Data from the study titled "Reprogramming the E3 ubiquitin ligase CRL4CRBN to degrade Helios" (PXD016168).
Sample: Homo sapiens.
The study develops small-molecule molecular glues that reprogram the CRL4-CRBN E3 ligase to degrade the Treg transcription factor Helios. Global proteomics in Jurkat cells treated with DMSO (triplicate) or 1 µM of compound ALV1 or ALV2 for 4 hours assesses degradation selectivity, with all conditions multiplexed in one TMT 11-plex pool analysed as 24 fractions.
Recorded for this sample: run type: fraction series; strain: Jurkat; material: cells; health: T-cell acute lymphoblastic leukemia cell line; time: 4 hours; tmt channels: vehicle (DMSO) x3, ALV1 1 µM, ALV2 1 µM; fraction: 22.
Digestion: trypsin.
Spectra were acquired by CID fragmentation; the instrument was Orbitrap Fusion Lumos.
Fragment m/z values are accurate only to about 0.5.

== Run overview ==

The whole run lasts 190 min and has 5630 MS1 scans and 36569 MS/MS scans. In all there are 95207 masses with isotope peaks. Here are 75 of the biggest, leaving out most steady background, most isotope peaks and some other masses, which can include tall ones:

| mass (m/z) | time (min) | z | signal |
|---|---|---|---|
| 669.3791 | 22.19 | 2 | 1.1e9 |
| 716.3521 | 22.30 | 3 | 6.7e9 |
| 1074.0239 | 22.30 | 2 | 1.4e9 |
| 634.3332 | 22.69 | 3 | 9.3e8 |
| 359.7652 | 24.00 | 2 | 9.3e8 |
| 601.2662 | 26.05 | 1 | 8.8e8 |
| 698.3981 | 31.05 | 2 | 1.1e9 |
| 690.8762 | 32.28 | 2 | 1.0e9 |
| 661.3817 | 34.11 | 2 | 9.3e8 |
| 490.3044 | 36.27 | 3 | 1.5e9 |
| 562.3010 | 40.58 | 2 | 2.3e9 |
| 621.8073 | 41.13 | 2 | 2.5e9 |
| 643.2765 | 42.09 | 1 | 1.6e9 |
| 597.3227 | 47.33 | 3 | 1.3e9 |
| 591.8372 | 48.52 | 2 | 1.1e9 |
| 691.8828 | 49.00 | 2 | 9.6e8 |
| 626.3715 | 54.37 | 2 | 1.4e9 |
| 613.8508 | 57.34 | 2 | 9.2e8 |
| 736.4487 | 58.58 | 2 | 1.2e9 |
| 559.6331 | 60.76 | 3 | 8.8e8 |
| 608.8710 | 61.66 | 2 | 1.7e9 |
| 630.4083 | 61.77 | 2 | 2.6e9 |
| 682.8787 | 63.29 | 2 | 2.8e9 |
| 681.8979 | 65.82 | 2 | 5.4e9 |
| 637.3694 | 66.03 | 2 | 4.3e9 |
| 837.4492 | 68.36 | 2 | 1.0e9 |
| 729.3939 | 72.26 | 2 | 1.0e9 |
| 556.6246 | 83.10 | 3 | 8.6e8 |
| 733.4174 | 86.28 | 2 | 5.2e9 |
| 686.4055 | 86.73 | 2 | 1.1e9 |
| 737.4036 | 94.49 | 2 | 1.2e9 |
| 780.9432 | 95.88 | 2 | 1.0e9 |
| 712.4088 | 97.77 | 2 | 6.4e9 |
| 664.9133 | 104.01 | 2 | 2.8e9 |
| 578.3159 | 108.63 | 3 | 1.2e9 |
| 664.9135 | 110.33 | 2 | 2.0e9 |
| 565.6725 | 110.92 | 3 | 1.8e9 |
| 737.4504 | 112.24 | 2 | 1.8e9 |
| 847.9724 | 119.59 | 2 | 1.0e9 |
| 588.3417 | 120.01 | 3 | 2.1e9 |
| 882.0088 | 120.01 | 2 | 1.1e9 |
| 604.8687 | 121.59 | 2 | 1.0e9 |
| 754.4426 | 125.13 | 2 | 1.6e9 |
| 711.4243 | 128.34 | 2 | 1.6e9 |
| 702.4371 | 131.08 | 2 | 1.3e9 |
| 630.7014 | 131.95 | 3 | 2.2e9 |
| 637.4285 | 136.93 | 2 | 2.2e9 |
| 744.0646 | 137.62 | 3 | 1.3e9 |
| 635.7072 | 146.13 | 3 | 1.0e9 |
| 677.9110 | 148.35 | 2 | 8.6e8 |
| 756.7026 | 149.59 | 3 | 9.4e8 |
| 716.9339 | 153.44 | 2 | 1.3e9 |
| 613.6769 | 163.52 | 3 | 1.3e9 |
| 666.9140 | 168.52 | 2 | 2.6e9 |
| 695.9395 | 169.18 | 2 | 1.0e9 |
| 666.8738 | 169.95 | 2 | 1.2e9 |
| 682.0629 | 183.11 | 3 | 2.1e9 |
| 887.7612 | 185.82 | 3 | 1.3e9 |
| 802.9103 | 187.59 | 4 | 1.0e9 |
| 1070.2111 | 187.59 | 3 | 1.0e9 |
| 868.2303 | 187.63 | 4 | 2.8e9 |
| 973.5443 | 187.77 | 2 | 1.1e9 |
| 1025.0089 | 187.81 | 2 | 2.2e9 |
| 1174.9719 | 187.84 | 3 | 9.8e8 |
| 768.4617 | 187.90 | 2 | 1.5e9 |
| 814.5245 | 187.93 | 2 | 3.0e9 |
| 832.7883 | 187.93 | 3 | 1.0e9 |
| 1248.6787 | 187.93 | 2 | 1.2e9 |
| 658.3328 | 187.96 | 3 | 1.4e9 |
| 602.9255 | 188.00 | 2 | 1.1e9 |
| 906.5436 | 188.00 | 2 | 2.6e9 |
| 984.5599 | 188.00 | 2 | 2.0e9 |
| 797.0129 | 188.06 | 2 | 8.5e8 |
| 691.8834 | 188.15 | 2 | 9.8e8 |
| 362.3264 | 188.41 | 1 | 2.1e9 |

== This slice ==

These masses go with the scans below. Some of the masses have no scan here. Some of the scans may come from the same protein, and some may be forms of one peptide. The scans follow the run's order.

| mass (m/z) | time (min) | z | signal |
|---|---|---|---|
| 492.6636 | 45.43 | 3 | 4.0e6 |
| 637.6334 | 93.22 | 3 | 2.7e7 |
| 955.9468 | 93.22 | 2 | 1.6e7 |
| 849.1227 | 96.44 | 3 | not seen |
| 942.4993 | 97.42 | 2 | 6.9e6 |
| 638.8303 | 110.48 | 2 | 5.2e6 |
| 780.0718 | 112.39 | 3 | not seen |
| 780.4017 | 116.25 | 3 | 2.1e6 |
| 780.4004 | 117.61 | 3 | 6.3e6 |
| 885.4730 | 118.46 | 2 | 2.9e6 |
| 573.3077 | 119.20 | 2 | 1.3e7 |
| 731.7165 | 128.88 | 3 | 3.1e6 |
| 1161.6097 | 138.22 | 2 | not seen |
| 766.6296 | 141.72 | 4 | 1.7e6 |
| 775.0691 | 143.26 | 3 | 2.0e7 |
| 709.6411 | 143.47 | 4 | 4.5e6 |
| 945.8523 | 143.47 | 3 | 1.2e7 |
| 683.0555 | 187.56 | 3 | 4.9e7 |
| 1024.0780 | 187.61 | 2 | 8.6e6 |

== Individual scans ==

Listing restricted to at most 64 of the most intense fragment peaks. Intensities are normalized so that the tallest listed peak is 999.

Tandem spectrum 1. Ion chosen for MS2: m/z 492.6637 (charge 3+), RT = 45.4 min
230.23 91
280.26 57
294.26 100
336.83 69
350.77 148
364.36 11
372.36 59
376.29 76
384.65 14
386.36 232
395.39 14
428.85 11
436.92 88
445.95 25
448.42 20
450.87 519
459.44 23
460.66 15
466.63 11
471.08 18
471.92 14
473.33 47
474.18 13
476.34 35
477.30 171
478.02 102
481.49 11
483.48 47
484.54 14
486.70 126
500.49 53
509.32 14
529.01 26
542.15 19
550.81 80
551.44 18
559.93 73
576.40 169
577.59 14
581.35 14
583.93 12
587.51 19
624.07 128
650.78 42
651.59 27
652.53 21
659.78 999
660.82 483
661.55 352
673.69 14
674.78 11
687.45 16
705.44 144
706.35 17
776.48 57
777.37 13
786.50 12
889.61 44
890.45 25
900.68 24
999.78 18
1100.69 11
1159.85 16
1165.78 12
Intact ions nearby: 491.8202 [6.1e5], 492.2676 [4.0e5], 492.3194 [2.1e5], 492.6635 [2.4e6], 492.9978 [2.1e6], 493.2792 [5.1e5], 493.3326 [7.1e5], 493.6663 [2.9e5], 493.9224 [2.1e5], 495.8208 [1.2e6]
Likeliest peptide: [+229.1629]-K[+229.1629]LAEVTK[+229.1629] (very strong, 99%)
Fragment matches:
b1²⁺ 294.26
b2²⁺ 350.77
y1 376.29
b3²⁺ 386.36
b4²⁺ 450.87
y2-H2O 459.44
y2 477.30
precursor-H2O³⁺ 486.70
b5²⁺ 500.49
b6²⁺ 550.81
y3 576.40
y3 isotope 577.59
y4 705.44
y4 isotope 706.35
y5 776.48
y5 isotope 777.37
y6 889.61
y6 isotope 890.45
b4 900.68
b6 1100.69

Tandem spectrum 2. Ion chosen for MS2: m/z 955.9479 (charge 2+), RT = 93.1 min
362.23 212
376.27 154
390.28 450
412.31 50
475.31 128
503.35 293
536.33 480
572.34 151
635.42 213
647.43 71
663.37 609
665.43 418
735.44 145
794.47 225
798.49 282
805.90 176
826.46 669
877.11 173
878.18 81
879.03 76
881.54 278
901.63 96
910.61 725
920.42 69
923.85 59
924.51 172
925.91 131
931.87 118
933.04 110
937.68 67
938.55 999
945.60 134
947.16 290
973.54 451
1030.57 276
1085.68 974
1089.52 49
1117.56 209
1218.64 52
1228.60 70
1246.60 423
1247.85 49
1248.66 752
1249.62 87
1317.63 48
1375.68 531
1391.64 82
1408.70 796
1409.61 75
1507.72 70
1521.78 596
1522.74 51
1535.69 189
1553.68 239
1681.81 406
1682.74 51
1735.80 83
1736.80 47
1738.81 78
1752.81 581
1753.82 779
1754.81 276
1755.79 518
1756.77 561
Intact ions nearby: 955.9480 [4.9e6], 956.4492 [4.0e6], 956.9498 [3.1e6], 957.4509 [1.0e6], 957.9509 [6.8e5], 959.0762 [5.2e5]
Likeliest peptide: [+229.1629]-C[+57.0215]LC[+57.0215]YFGSEEC[+57.0215]K[+229.1629] (very strong, 99%)
Fragment matches:
a1 362.23
y1 376.27
b1 390.28
a2 475.31
b2 503.35
y2 536.33
a3 635.42
y3-H2O 647.43
b3 663.37
y3 665.43
y4 794.47
a4 798.49
b4 826.46
y5 881.54
y6-H2O 920.42
y6 938.55
precursor-H2O²⁺ 947.16
b5 973.54
b6 1030.57
y7 1085.68
a7 1089.52
b7 1117.56
a8 1218.64
b8-H2O 1228.60
b8 1246.60
y8 1248.66
y8 isotope 1249.62
b9 1375.68
y9-NH3 1391.64
y9 1408.70
y9 isotope 1409.61
a10 1507.72
y10 1521.78
y10 isotope 1522.74
b10 1535.69

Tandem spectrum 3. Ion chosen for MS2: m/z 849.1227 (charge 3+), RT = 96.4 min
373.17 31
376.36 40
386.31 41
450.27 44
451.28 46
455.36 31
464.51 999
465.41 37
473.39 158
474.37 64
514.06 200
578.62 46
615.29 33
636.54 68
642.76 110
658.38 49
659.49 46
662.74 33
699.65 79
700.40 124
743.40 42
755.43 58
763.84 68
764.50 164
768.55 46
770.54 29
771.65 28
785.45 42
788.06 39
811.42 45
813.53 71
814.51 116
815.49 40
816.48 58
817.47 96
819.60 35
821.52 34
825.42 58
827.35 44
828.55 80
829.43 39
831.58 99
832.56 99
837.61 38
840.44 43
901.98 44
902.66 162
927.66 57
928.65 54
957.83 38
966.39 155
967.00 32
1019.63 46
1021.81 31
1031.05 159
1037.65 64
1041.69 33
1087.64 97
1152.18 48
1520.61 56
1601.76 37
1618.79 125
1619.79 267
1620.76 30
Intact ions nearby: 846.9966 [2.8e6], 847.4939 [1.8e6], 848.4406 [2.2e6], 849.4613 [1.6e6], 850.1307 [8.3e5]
Likeliest peptide: NEELEQLYQDQEVPK[+229.1629]PK[+229.1629] (very strong, 99%)
Fragment matches:
b3 373.17
y1 376.36
y4²⁺ 464.51
y2 473.39
y2 isotope 474.37
y5²⁺ 514.06
b5 615.29
y7²⁺ 642.76
y8²⁺ 700.40
b6 743.40
y3-NH3 813.53
y11²⁺ 901.98
y4 927.66
y12²⁺ 966.39
b8 1019.63
y13²⁺ 1031.05
b13 1618.79

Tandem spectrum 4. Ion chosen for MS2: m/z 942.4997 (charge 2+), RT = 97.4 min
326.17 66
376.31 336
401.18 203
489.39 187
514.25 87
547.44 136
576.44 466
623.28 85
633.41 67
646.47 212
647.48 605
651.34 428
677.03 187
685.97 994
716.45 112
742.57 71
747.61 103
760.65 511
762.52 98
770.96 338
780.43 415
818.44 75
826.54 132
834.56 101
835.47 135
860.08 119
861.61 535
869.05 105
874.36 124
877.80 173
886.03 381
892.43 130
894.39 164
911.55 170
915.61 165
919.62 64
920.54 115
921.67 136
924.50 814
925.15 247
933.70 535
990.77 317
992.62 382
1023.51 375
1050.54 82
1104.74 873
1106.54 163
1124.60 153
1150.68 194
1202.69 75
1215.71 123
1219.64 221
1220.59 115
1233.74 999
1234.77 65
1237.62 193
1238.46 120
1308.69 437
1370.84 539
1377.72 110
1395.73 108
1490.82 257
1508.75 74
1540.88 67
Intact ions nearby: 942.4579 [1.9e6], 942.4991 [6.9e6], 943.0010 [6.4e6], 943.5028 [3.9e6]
Likeliest peptide: [+42.0106]-ATEGLHENETLASLK[+229.1629] (very strong, 99%)
Fragment matches:
b3-H2O 326.17
y1 376.31
b4 401.18
y2 489.39
b5 514.25
y3 576.44
a6 623.28
b6-H2O 633.41
y4 647.48
b6 651.34
y10-H2O²⁺ 677.03
y10²⁺ 685.97
y5 760.65
y12²⁺ 770.96
b7 780.43
y13-H2O²⁺ 826.54
y13²⁺ 835.47
y6 861.61
y14²⁺ 886.03
b8 894.39
precursor-H2O²⁺ 933.70
y7 990.77
b9 1023.51
y8 1104.74
b10-H2O 1106.54
b10 1124.60
y9-H2O 1215.71
b11-H2O 1219.64
y9 1233.74
y9 isotope 1234.77
b11 1237.62
b11 isotope 1238.46
b12 1308.69
y10 1370.84
b13-H2O 1377.72
b13 1395.73
b14-H2O 1490.82
b14 1508.75
y12 1540.88

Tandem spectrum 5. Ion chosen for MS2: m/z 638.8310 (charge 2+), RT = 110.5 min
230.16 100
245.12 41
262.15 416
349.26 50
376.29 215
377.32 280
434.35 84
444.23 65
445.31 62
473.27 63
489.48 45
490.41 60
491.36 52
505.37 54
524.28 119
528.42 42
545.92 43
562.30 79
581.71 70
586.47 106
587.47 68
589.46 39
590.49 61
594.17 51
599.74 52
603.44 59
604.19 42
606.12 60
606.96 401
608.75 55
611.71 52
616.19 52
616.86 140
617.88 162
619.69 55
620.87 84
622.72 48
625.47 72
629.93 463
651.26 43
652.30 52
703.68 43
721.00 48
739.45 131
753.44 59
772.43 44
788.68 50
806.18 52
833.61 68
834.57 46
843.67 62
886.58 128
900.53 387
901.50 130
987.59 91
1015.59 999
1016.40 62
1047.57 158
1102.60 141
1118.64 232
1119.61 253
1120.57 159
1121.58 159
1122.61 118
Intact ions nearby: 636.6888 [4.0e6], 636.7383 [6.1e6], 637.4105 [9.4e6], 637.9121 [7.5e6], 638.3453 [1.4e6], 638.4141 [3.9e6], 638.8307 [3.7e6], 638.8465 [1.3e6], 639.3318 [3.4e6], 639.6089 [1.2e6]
Likeliest peptide: [+229.1629]-FFTNFESR (very strong, 99%)
Fragment matches:
y2-NH3 245.12
y2 262.15
a1 349.26
b1 377.32
b2 524.28
b3 625.47
precursor-H2O²⁺ 629.93
y5 652.30
b4 739.45
y6 753.44
b5 886.58
y7 900.53
y7 isotope 901.50
a6 987.59
b6 1015.59
b6 isotope 1016.40
b7 1102.60

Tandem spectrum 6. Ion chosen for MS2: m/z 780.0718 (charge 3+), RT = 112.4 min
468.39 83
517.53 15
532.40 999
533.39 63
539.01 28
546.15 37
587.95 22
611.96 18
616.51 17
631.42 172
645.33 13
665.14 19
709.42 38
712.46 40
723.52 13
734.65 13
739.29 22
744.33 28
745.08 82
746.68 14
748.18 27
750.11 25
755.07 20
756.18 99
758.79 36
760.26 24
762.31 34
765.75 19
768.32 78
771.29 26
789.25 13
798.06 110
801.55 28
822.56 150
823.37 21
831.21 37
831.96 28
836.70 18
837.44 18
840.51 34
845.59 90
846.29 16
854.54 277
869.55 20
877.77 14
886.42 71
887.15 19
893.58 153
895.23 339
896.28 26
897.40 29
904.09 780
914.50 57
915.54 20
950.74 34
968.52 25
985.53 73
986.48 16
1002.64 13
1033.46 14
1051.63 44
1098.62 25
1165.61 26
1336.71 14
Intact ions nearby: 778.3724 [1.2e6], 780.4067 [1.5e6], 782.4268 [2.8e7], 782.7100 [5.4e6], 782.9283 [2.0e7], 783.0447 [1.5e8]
Likeliest peptide: [+229.1629]-ATGSYIAGTNGNSNGLVPM[+15.9949]LR (very strong, 99%)
Fragment matches:
y4 532.40
y4 isotope 533.39
y5 631.42
b5 709.42
b13²⁺ 712.46
b15²⁺ 798.06
y7 801.55
b6 822.56
b6 isotope 823.37
b16-H2O²⁺ 845.59
b16²⁺ 854.54
b7 893.58
b17-H2O²⁺ 895.23
b17²⁺ 904.09
y9-NH3 985.53
y9-NH3 isotope 986.48
b9 1051.63
y10-H2O 1098.62
b10 1165.61
b12 1336.71

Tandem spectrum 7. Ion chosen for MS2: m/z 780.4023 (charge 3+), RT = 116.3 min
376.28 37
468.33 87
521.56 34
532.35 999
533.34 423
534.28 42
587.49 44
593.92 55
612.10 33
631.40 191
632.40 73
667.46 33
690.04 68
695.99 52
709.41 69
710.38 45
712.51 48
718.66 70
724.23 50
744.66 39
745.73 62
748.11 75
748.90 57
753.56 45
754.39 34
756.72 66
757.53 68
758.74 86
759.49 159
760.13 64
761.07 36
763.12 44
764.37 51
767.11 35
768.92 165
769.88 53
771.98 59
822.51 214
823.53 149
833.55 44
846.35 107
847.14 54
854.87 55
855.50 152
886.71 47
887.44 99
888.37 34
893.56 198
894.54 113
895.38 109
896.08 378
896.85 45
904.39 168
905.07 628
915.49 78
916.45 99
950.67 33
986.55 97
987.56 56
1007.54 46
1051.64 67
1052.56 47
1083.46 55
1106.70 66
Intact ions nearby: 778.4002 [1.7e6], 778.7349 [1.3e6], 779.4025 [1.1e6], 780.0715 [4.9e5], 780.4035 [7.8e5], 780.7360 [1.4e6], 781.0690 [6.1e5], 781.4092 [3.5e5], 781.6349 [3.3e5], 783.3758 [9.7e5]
Compared with scan 6, the neutral mass is about 0.99 Da heavier. Recurring here: that scan's b5, b6, b7, b9, b17²⁺, y4 and y5.
Likeliest peptide: [+229.1629]-ATGSYIAGTNGNSN[+0.9840]GLVPM[+15.9949]LR (weak, 55%); [+229.1629]-ATGSYIAGTN[+0.9840]GNSNGLVPM[+15.9949]LR (very weak, 30%); none of these (very weak, 15%)
Fragment matches (top candidate):
y4 532.35
y4 isotope 533.34
y5 631.40
y5 isotope 632.40
b5 709.41
y15²⁺ 759.49
b6 822.51
b7 893.56
b7 isotope 894.54
b17²⁺ 904.39
y8 916.45
b8 950.67
y9-NH3 986.55
y9-NH3 isotope 987.56
b9 1051.64
b9 isotope 1052.56

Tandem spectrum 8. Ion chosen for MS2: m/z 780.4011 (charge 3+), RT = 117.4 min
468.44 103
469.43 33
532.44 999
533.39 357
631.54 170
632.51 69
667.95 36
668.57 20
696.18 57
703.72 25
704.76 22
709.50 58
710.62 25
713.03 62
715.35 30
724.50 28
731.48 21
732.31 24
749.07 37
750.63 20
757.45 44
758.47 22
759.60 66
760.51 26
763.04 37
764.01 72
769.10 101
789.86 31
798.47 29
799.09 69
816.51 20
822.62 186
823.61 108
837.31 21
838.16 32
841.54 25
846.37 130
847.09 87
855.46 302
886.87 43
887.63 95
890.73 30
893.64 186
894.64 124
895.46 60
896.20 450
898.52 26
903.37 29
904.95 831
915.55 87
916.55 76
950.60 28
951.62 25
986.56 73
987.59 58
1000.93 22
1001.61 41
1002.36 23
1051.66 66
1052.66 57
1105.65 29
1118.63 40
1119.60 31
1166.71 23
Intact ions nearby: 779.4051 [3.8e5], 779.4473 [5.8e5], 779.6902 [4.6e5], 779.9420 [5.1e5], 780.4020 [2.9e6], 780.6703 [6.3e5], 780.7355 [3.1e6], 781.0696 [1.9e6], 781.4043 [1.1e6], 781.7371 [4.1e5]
Relative to scan 6, the neutral mass is about 0.99 Da heavier. Shared peaks include that scan's b5, b6, b7, b9, b15²⁺, y4 and y5.
Likeliest peptide: [+229.1629]-ATGSYIAGTN[+0.9840]GNSNGLVPM[+15.9949]LR (moderate, 80%); [+229.1629]-ATGSYIAGTNGNSN[+0.9840]GLVPM[+15.9949]LR (very weak, 5%); none of these (very weak, 15%)
Fragment matches (top candidate):
y4 532.44
y4 isotope 533.39
y5 631.54
y5 isotope 632.51
b5 709.50
b5 isotope 710.62
y15²⁺ 759.60
b15²⁺ 798.47
b6 822.62
b6 isotope 823.61
b7 893.64
b7 isotope 894.64
b17²⁺ 904.95
y8 915.55
b8 950.60
b9 1051.66
b10 1166.71

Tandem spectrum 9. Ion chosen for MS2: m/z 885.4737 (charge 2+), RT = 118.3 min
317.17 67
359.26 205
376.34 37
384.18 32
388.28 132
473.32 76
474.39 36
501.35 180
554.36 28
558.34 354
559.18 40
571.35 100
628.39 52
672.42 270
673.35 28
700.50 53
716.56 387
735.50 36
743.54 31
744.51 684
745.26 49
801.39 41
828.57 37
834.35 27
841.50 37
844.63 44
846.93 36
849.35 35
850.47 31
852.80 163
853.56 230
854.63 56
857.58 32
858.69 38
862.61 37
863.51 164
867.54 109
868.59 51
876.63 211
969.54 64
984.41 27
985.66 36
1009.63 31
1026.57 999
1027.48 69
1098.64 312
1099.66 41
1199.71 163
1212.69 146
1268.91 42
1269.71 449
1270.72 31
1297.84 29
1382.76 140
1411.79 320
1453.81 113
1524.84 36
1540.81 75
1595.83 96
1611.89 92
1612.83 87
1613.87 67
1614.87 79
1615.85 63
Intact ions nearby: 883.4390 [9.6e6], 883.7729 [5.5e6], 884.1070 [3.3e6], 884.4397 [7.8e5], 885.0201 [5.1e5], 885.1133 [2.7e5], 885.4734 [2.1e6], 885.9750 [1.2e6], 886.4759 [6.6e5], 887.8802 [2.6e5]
Likeliest peptide: [+229.1629]-SALGWPQETPDLAR (very strong, 99%)
Fragment matches:
b1 317.17
y3 359.26
b2 388.28
a3 473.32
b3 501.35
y5-NH3 554.36
b4 558.34
b4 isotope 559.18
y5 571.35
y6 672.42
y6 isotope 673.35
a5 716.56
b5 744.51
y7 801.39
b6 841.50
precursor-H2O²⁺ 876.63
b7 969.54
y9-NH3 1009.63
y9 1026.57
y9 isotope 1027.48
b8 1098.64
b8 isotope 1099.66
b9 1199.71
y10 1212.69
y11 1269.71
y11 isotope 1270.72
y12 1382.76
b11 1411.79
y13 1453.81
b12 1524.84
b13 1595.83

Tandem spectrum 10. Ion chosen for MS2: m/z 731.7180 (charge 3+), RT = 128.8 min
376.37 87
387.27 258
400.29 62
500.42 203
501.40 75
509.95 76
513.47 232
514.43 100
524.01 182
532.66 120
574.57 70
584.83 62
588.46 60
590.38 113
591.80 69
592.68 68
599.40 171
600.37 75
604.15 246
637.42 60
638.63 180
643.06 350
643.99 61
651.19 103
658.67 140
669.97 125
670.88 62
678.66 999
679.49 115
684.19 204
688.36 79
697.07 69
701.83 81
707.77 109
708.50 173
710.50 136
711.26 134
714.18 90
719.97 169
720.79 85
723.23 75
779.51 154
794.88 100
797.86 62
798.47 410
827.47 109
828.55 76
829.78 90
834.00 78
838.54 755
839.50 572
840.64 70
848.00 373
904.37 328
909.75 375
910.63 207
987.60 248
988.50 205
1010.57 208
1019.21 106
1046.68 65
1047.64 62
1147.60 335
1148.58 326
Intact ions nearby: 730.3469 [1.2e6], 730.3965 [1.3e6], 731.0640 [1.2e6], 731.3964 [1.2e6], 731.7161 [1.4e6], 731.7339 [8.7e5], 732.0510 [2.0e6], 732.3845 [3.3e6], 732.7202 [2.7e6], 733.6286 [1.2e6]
Likeliest peptide: [+229.1629]-GIIPLDAHC[+57.0215]C[+57.0215]VEVLPDR (very strong, 99%)
Fragment matches:
y3 387.27
b2 400.29
y4 500.42
y4 isotope 501.40
b3 513.47
b3 isotope 514.43
b8²⁺ 524.01
y9²⁺ 574.57
y5 599.40
y5 isotope 600.37
b9²⁺ 604.15
y10²⁺ 643.06
y11²⁺ 678.66
b10²⁺ 684.19
y6-H2O 710.50
y7 827.47
b6 838.54
b14²⁺ 904.37
b7 909.75
b7 isotope 910.63
y8 987.60
b8 1046.68
y9 1147.60

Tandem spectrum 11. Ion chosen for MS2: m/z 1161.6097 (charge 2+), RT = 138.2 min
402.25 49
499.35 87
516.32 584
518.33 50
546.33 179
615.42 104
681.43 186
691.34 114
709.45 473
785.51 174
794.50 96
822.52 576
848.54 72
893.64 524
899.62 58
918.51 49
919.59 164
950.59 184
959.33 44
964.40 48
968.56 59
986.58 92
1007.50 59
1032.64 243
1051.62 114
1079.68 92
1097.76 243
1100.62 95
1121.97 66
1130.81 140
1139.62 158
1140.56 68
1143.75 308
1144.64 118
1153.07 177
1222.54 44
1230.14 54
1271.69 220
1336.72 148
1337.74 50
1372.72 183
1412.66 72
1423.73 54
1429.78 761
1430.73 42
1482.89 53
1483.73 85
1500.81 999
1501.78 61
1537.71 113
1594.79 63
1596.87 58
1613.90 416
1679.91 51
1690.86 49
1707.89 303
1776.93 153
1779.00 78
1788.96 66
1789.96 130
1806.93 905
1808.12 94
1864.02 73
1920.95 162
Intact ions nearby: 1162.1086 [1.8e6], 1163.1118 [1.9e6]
Relative to scan 6, the neutral mass is about 15.99 Da lighter. The peaks in common include that scan's b5, b6, b7, b9 and b12. Moved by the same mass: scan 6's y4 to 516.32, y5 to 615.42, y7 to 785.51.
Likeliest peptide: [+229.1629]-ATGSYIAGTNGNSNGLVPMLR (very strong, 99%)
Fragment matches:
y4-NH3 499.35
y4 516.32
a4 518.33
b4 546.33
y5 615.42
a5 681.43
b5-H2O 691.34
b5 709.45
y7 785.51
a6 794.50
b6 822.52
b7 893.64
y8 899.62
b8 950.59
y9-H2O 968.56
y9 986.58
b9 1051.62
y10 1100.62
y11-H2O 1139.62
b11 1222.54
y12 1271.69
b12 1336.72
b12 isotope 1337.74
y13 1372.72
y14-NH3 1412.66
b13 1423.73
y14 1429.78
y14 isotope 1430.73
y15-H2O 1482.89
y15-NH3 1483.73
y15 1500.81
y15 isotope 1501.78
b14 1537.71
b15 1594.79
y16-NH3 1596.87
y16 1613.90
a16 1679.91
b16-NH3 1690.86
b16 1707.89
y17 1776.93
a17 1779.00
b17-H2O 1788.96
b17-NH3 1789.96
b17 1806.93
b17 isotope 1808.12
y18 1864.02
y19 1920.95

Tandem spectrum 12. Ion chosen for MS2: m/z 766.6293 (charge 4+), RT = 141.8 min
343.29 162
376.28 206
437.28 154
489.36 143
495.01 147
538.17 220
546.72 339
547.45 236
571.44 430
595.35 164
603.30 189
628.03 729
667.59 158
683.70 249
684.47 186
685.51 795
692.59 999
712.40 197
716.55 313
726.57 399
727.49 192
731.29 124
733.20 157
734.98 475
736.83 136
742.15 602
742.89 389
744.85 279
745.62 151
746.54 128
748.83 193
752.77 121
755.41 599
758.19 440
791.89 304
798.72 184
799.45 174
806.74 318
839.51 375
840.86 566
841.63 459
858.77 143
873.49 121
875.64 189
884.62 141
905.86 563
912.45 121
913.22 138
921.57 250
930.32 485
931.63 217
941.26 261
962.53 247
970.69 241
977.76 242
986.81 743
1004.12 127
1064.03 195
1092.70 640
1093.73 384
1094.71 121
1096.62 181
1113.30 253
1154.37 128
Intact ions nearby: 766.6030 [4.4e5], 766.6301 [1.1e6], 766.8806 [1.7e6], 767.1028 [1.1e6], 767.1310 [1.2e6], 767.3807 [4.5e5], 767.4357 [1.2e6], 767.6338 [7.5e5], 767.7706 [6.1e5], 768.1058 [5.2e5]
Likeliest peptide: [+229.1629]-NHYNDGPNLEVESC[+57.0215]LPGVIMSVHPR (very strong, 99%)
Fragment matches:
b5²⁺ 437.28
b8²⁺ 571.44
y5 595.35
b9²⁺ 628.03
y12²⁺ 683.70
b10²⁺ 692.59
y19³⁺ 712.40
y6 726.57
y6 isotope 727.49
y20³⁺ 731.29
b11²⁺ 742.15
y14²⁺ 791.89
b12²⁺ 806.74
y7 839.51
b5 873.49
y16²⁺ 905.86
b6-H2O 912.45
b14²⁺ or b6 930.32
b15²⁺ 986.81
y10 1092.70
y10 isotope 1093.73
b18²⁺ 1113.30

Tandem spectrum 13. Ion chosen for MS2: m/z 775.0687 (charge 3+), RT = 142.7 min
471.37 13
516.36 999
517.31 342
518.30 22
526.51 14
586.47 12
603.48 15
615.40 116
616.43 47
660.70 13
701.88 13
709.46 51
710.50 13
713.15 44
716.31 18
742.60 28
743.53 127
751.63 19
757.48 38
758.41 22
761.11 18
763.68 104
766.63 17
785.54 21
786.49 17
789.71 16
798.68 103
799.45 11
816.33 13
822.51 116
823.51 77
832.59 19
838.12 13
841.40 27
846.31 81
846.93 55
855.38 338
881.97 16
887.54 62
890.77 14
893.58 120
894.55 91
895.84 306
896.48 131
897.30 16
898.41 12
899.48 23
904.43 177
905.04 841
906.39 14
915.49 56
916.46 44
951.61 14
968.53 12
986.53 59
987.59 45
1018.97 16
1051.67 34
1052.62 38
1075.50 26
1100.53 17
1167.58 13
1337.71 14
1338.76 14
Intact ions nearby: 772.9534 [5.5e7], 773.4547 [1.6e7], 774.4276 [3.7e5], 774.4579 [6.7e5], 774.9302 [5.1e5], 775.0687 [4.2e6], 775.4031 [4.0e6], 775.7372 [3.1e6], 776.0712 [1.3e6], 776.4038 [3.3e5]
Against scan 11, the neutral mass is about 0.98 Da heavier. The peaks in common include scan 11's b6, b7, b9, y4, y5, y7, y8 and y9.
Likeliest peptide: [+229.1629]-ATGSYIAGTN[+0.9840]GNSNGLVPMLR (moderate, 70%); none of these (very weak, 30%)
Fragment matches:
y4 516.36
y4 isotope 517.31
y5 615.40
y5 isotope 616.43
b5 709.46
b13²⁺ 713.15
y15-H2O²⁺ 742.60
y7 785.54
b15²⁺ 798.68
b6 822.51
b6 isotope 823.51
b16²⁺ 855.38
b7 893.58
b17-H2O²⁺ 895.84
y8 899.48
b17²⁺ 904.43
y9 986.53
y9 isotope 987.59
b9 1051.67
b12 1337.71
b12 isotope 1338.76

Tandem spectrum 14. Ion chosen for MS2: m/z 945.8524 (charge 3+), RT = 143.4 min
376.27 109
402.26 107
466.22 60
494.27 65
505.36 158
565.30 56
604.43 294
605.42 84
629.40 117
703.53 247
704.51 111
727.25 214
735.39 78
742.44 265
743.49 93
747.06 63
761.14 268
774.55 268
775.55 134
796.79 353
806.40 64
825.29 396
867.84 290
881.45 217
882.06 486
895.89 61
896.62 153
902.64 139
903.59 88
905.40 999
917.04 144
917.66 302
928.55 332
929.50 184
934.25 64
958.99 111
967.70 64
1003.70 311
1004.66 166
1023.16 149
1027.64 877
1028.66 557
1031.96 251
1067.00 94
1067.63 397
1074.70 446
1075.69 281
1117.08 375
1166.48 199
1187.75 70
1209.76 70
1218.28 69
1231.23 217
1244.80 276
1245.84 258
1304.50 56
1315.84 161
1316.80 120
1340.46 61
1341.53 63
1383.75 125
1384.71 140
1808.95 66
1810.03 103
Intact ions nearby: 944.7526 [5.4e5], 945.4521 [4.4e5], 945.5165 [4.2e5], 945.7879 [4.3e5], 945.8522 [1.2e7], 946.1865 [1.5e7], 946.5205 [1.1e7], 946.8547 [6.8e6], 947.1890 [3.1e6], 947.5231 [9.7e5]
Likeliest peptide: [+229.1629]-GDQVLWVPGSDHAGIATQAVVEK[+229.1629] (very strong, 99%)
Fragment matches:
y1 376.27
b2 402.26
y2 505.36
y3 604.43
y3 isotope 605.42
b4 629.40
y4 703.53
y4 isotope 704.51
y12²⁺ 727.25
b5 742.44
b5 isotope 743.49
b12²⁺ 761.14
y5 774.55
y5 isotope 775.55
b13²⁺ 796.79
b14²⁺ 825.29
b15²⁺ 881.45
y6 902.64
y6 isotope 903.59
y16²⁺ 905.40
b16²⁺ 917.04
b6 928.55
b6 isotope 929.50
b17²⁺ 967.70
y7 1003.70
y7 isotope 1004.66
b7 1027.64
b7 isotope 1028.66
b18²⁺ 1031.96
b19²⁺ 1067.00
y8 1074.70
y8 isotope 1075.69
b20²⁺ 1117.08
b21²⁺ 1166.48
y9 1187.75
y10 1244.80
y10 isotope 1245.84
y11 1315.84
y11 isotope 1316.80
b11 1383.75
y16 1808.95

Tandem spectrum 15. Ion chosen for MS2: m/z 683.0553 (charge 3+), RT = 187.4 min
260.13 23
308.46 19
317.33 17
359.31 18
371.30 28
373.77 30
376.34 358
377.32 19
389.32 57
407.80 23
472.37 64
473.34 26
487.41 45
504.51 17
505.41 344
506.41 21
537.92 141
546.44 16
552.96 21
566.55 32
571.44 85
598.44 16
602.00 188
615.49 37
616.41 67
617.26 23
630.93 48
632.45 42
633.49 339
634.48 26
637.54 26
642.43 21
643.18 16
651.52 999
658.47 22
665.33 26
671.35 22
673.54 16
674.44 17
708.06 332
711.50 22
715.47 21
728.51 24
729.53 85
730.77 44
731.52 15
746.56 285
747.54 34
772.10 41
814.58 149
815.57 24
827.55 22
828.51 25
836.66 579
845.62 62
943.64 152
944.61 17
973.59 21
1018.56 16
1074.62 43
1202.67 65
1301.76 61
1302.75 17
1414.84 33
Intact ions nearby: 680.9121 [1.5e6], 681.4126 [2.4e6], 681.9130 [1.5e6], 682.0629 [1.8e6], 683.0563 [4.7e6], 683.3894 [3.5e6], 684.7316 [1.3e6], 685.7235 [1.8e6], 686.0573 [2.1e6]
Likeliest peptide: [+229.1629]-DIISGVEMQVLQEK[+229.1629] (very strong, 99%)
Fragment matches:
y4²⁺ 373.77
y1 376.34
y1 isotope 377.32
b7²⁺ 472.37
y2 505.41
y2 isotope 506.41
b8²⁺ 537.92
y7²⁺ 552.96
b3 571.44
b9²⁺ 602.00
y3-H2O 615.49
y3-NH3 616.41
y3-NH3 isotope 617.26
y3 633.49
y3 isotope 634.48
b10-H2O²⁺ 642.43
b10²⁺ 651.52
b4 658.47
b11²⁺ 708.06
b5 715.47
y4-H2O 728.51
y4-NH3 729.53
y4 746.56
y4 isotope 747.54
b12²⁺ 772.10
b6 814.58
b6 isotope 815.57
b13²⁺ 836.66
y5 845.62
b7 943.64
b7 isotope 944.61
y6 973.59
b8 1074.62
b9 1202.67
b10 1301.76
b10 isotope 1302.75
b11 1414.84

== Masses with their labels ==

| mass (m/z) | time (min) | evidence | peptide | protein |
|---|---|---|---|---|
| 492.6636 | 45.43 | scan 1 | [+229.1629]-K[+229.1629]LAEVTK[+229.1629] | RRM1 |
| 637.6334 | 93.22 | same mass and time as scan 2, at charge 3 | [+229.1629]-C[+57.0215]LC[+57.0215]YFGSEEC[+57.0215]K[+229.1629] | DEF6 |
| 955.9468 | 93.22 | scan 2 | [+229.1629]-C[+57.0215]LC[+57.0215]YFGSEEC[+57.0215]K[+229.1629] | DEF6 |
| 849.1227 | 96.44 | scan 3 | NEELEQLYQDQEVPK[+229.1629]PK[+229.1629] | PNPO |
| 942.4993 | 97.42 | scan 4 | [+42.0106]-ATEGLHENETLASLK[+229.1629] | GNB5 |
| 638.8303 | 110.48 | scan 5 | [+229.1629]-FFTNFESR | PNPO |
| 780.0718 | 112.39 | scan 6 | [+229.1629]-ATGSYIAGTNGNSNGLVPM[+15.9949]LR | RRM1 |
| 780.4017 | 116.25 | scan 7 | [+229.1629]-ATGSYIAGTNGNSN[+0.9840]GLVPM[+15.9949]LR (site uncertain) | RRM1 |
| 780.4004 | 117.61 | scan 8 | [+229.1629]-ATGSYIAGTN[+0.9840]GNSNGLVPM[+15.9949]LR (site uncertain) | RRM1 |
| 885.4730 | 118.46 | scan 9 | [+229.1629]-SALGWPQETPDLAR | VARS2 |
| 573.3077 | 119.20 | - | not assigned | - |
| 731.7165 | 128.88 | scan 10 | [+229.1629]-GIIPLDAHC[+57.0215]C[+57.0215]VEVLPDR | DEF6 |
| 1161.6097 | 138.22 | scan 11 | [+229.1629]-ATGSYIAGTNGNSNGLVPMLR | RRM1 |
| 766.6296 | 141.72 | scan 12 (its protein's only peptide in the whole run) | [+229.1629]-NHYNDGPNLEVESC[+57.0215]LPGVIMSVHPR | USP9Y (rests on one peptide) |
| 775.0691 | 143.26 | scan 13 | [+229.1629]-ATGSYIAGTN[+0.9840]GNSNGLVPMLR (uncertain) | RRM1, if the peptide is right |
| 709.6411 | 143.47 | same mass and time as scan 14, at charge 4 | [+229.1629]-GDQVLWVPGSDHAGIATQAVVEK[+229.1629] | VARS2 |
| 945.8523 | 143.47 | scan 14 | [+229.1629]-GDQVLWVPGSDHAGIATQAVVEK[+229.1629] | VARS2 |
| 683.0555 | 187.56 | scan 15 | [+229.1629]-DIISGVEMQVLQEK[+229.1629] | VARS2 |
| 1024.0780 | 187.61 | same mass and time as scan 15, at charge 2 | [+229.1629]-DIISGVEMQVLQEK[+229.1629] | VARS2 |

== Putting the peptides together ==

- Scans 1, 6, 7, 8 and 11: 2 peptides of Ribonucleoside-diphosphate reductase large subunit (RRM1, P23921). These scans cover residues 257-277 and 465-471 of its 792 residues. Scan 13 may belong here too.
- Scans 2 and 10: 2 peptides of Differentially expressed in FDCP 6 homolog (DEF6, Q9H4E7). These scans cover residues 244-254 and 258-274 of its 631 residues.
- Scans 3 and 5: 2 peptides of Pyridoxine-5'-phosphate oxidase (PNPO, Q9NVS9). These scans cover residues 109-116 and 188-204 of its 261 residues.
- Scans 9, 14 and 15: 3 peptides of Valine--tRNA ligase, mitochondrial (VARS2, Q5ST30). These scans cover residues 174-196, 595-608 and 671-684 of its 1063 residues.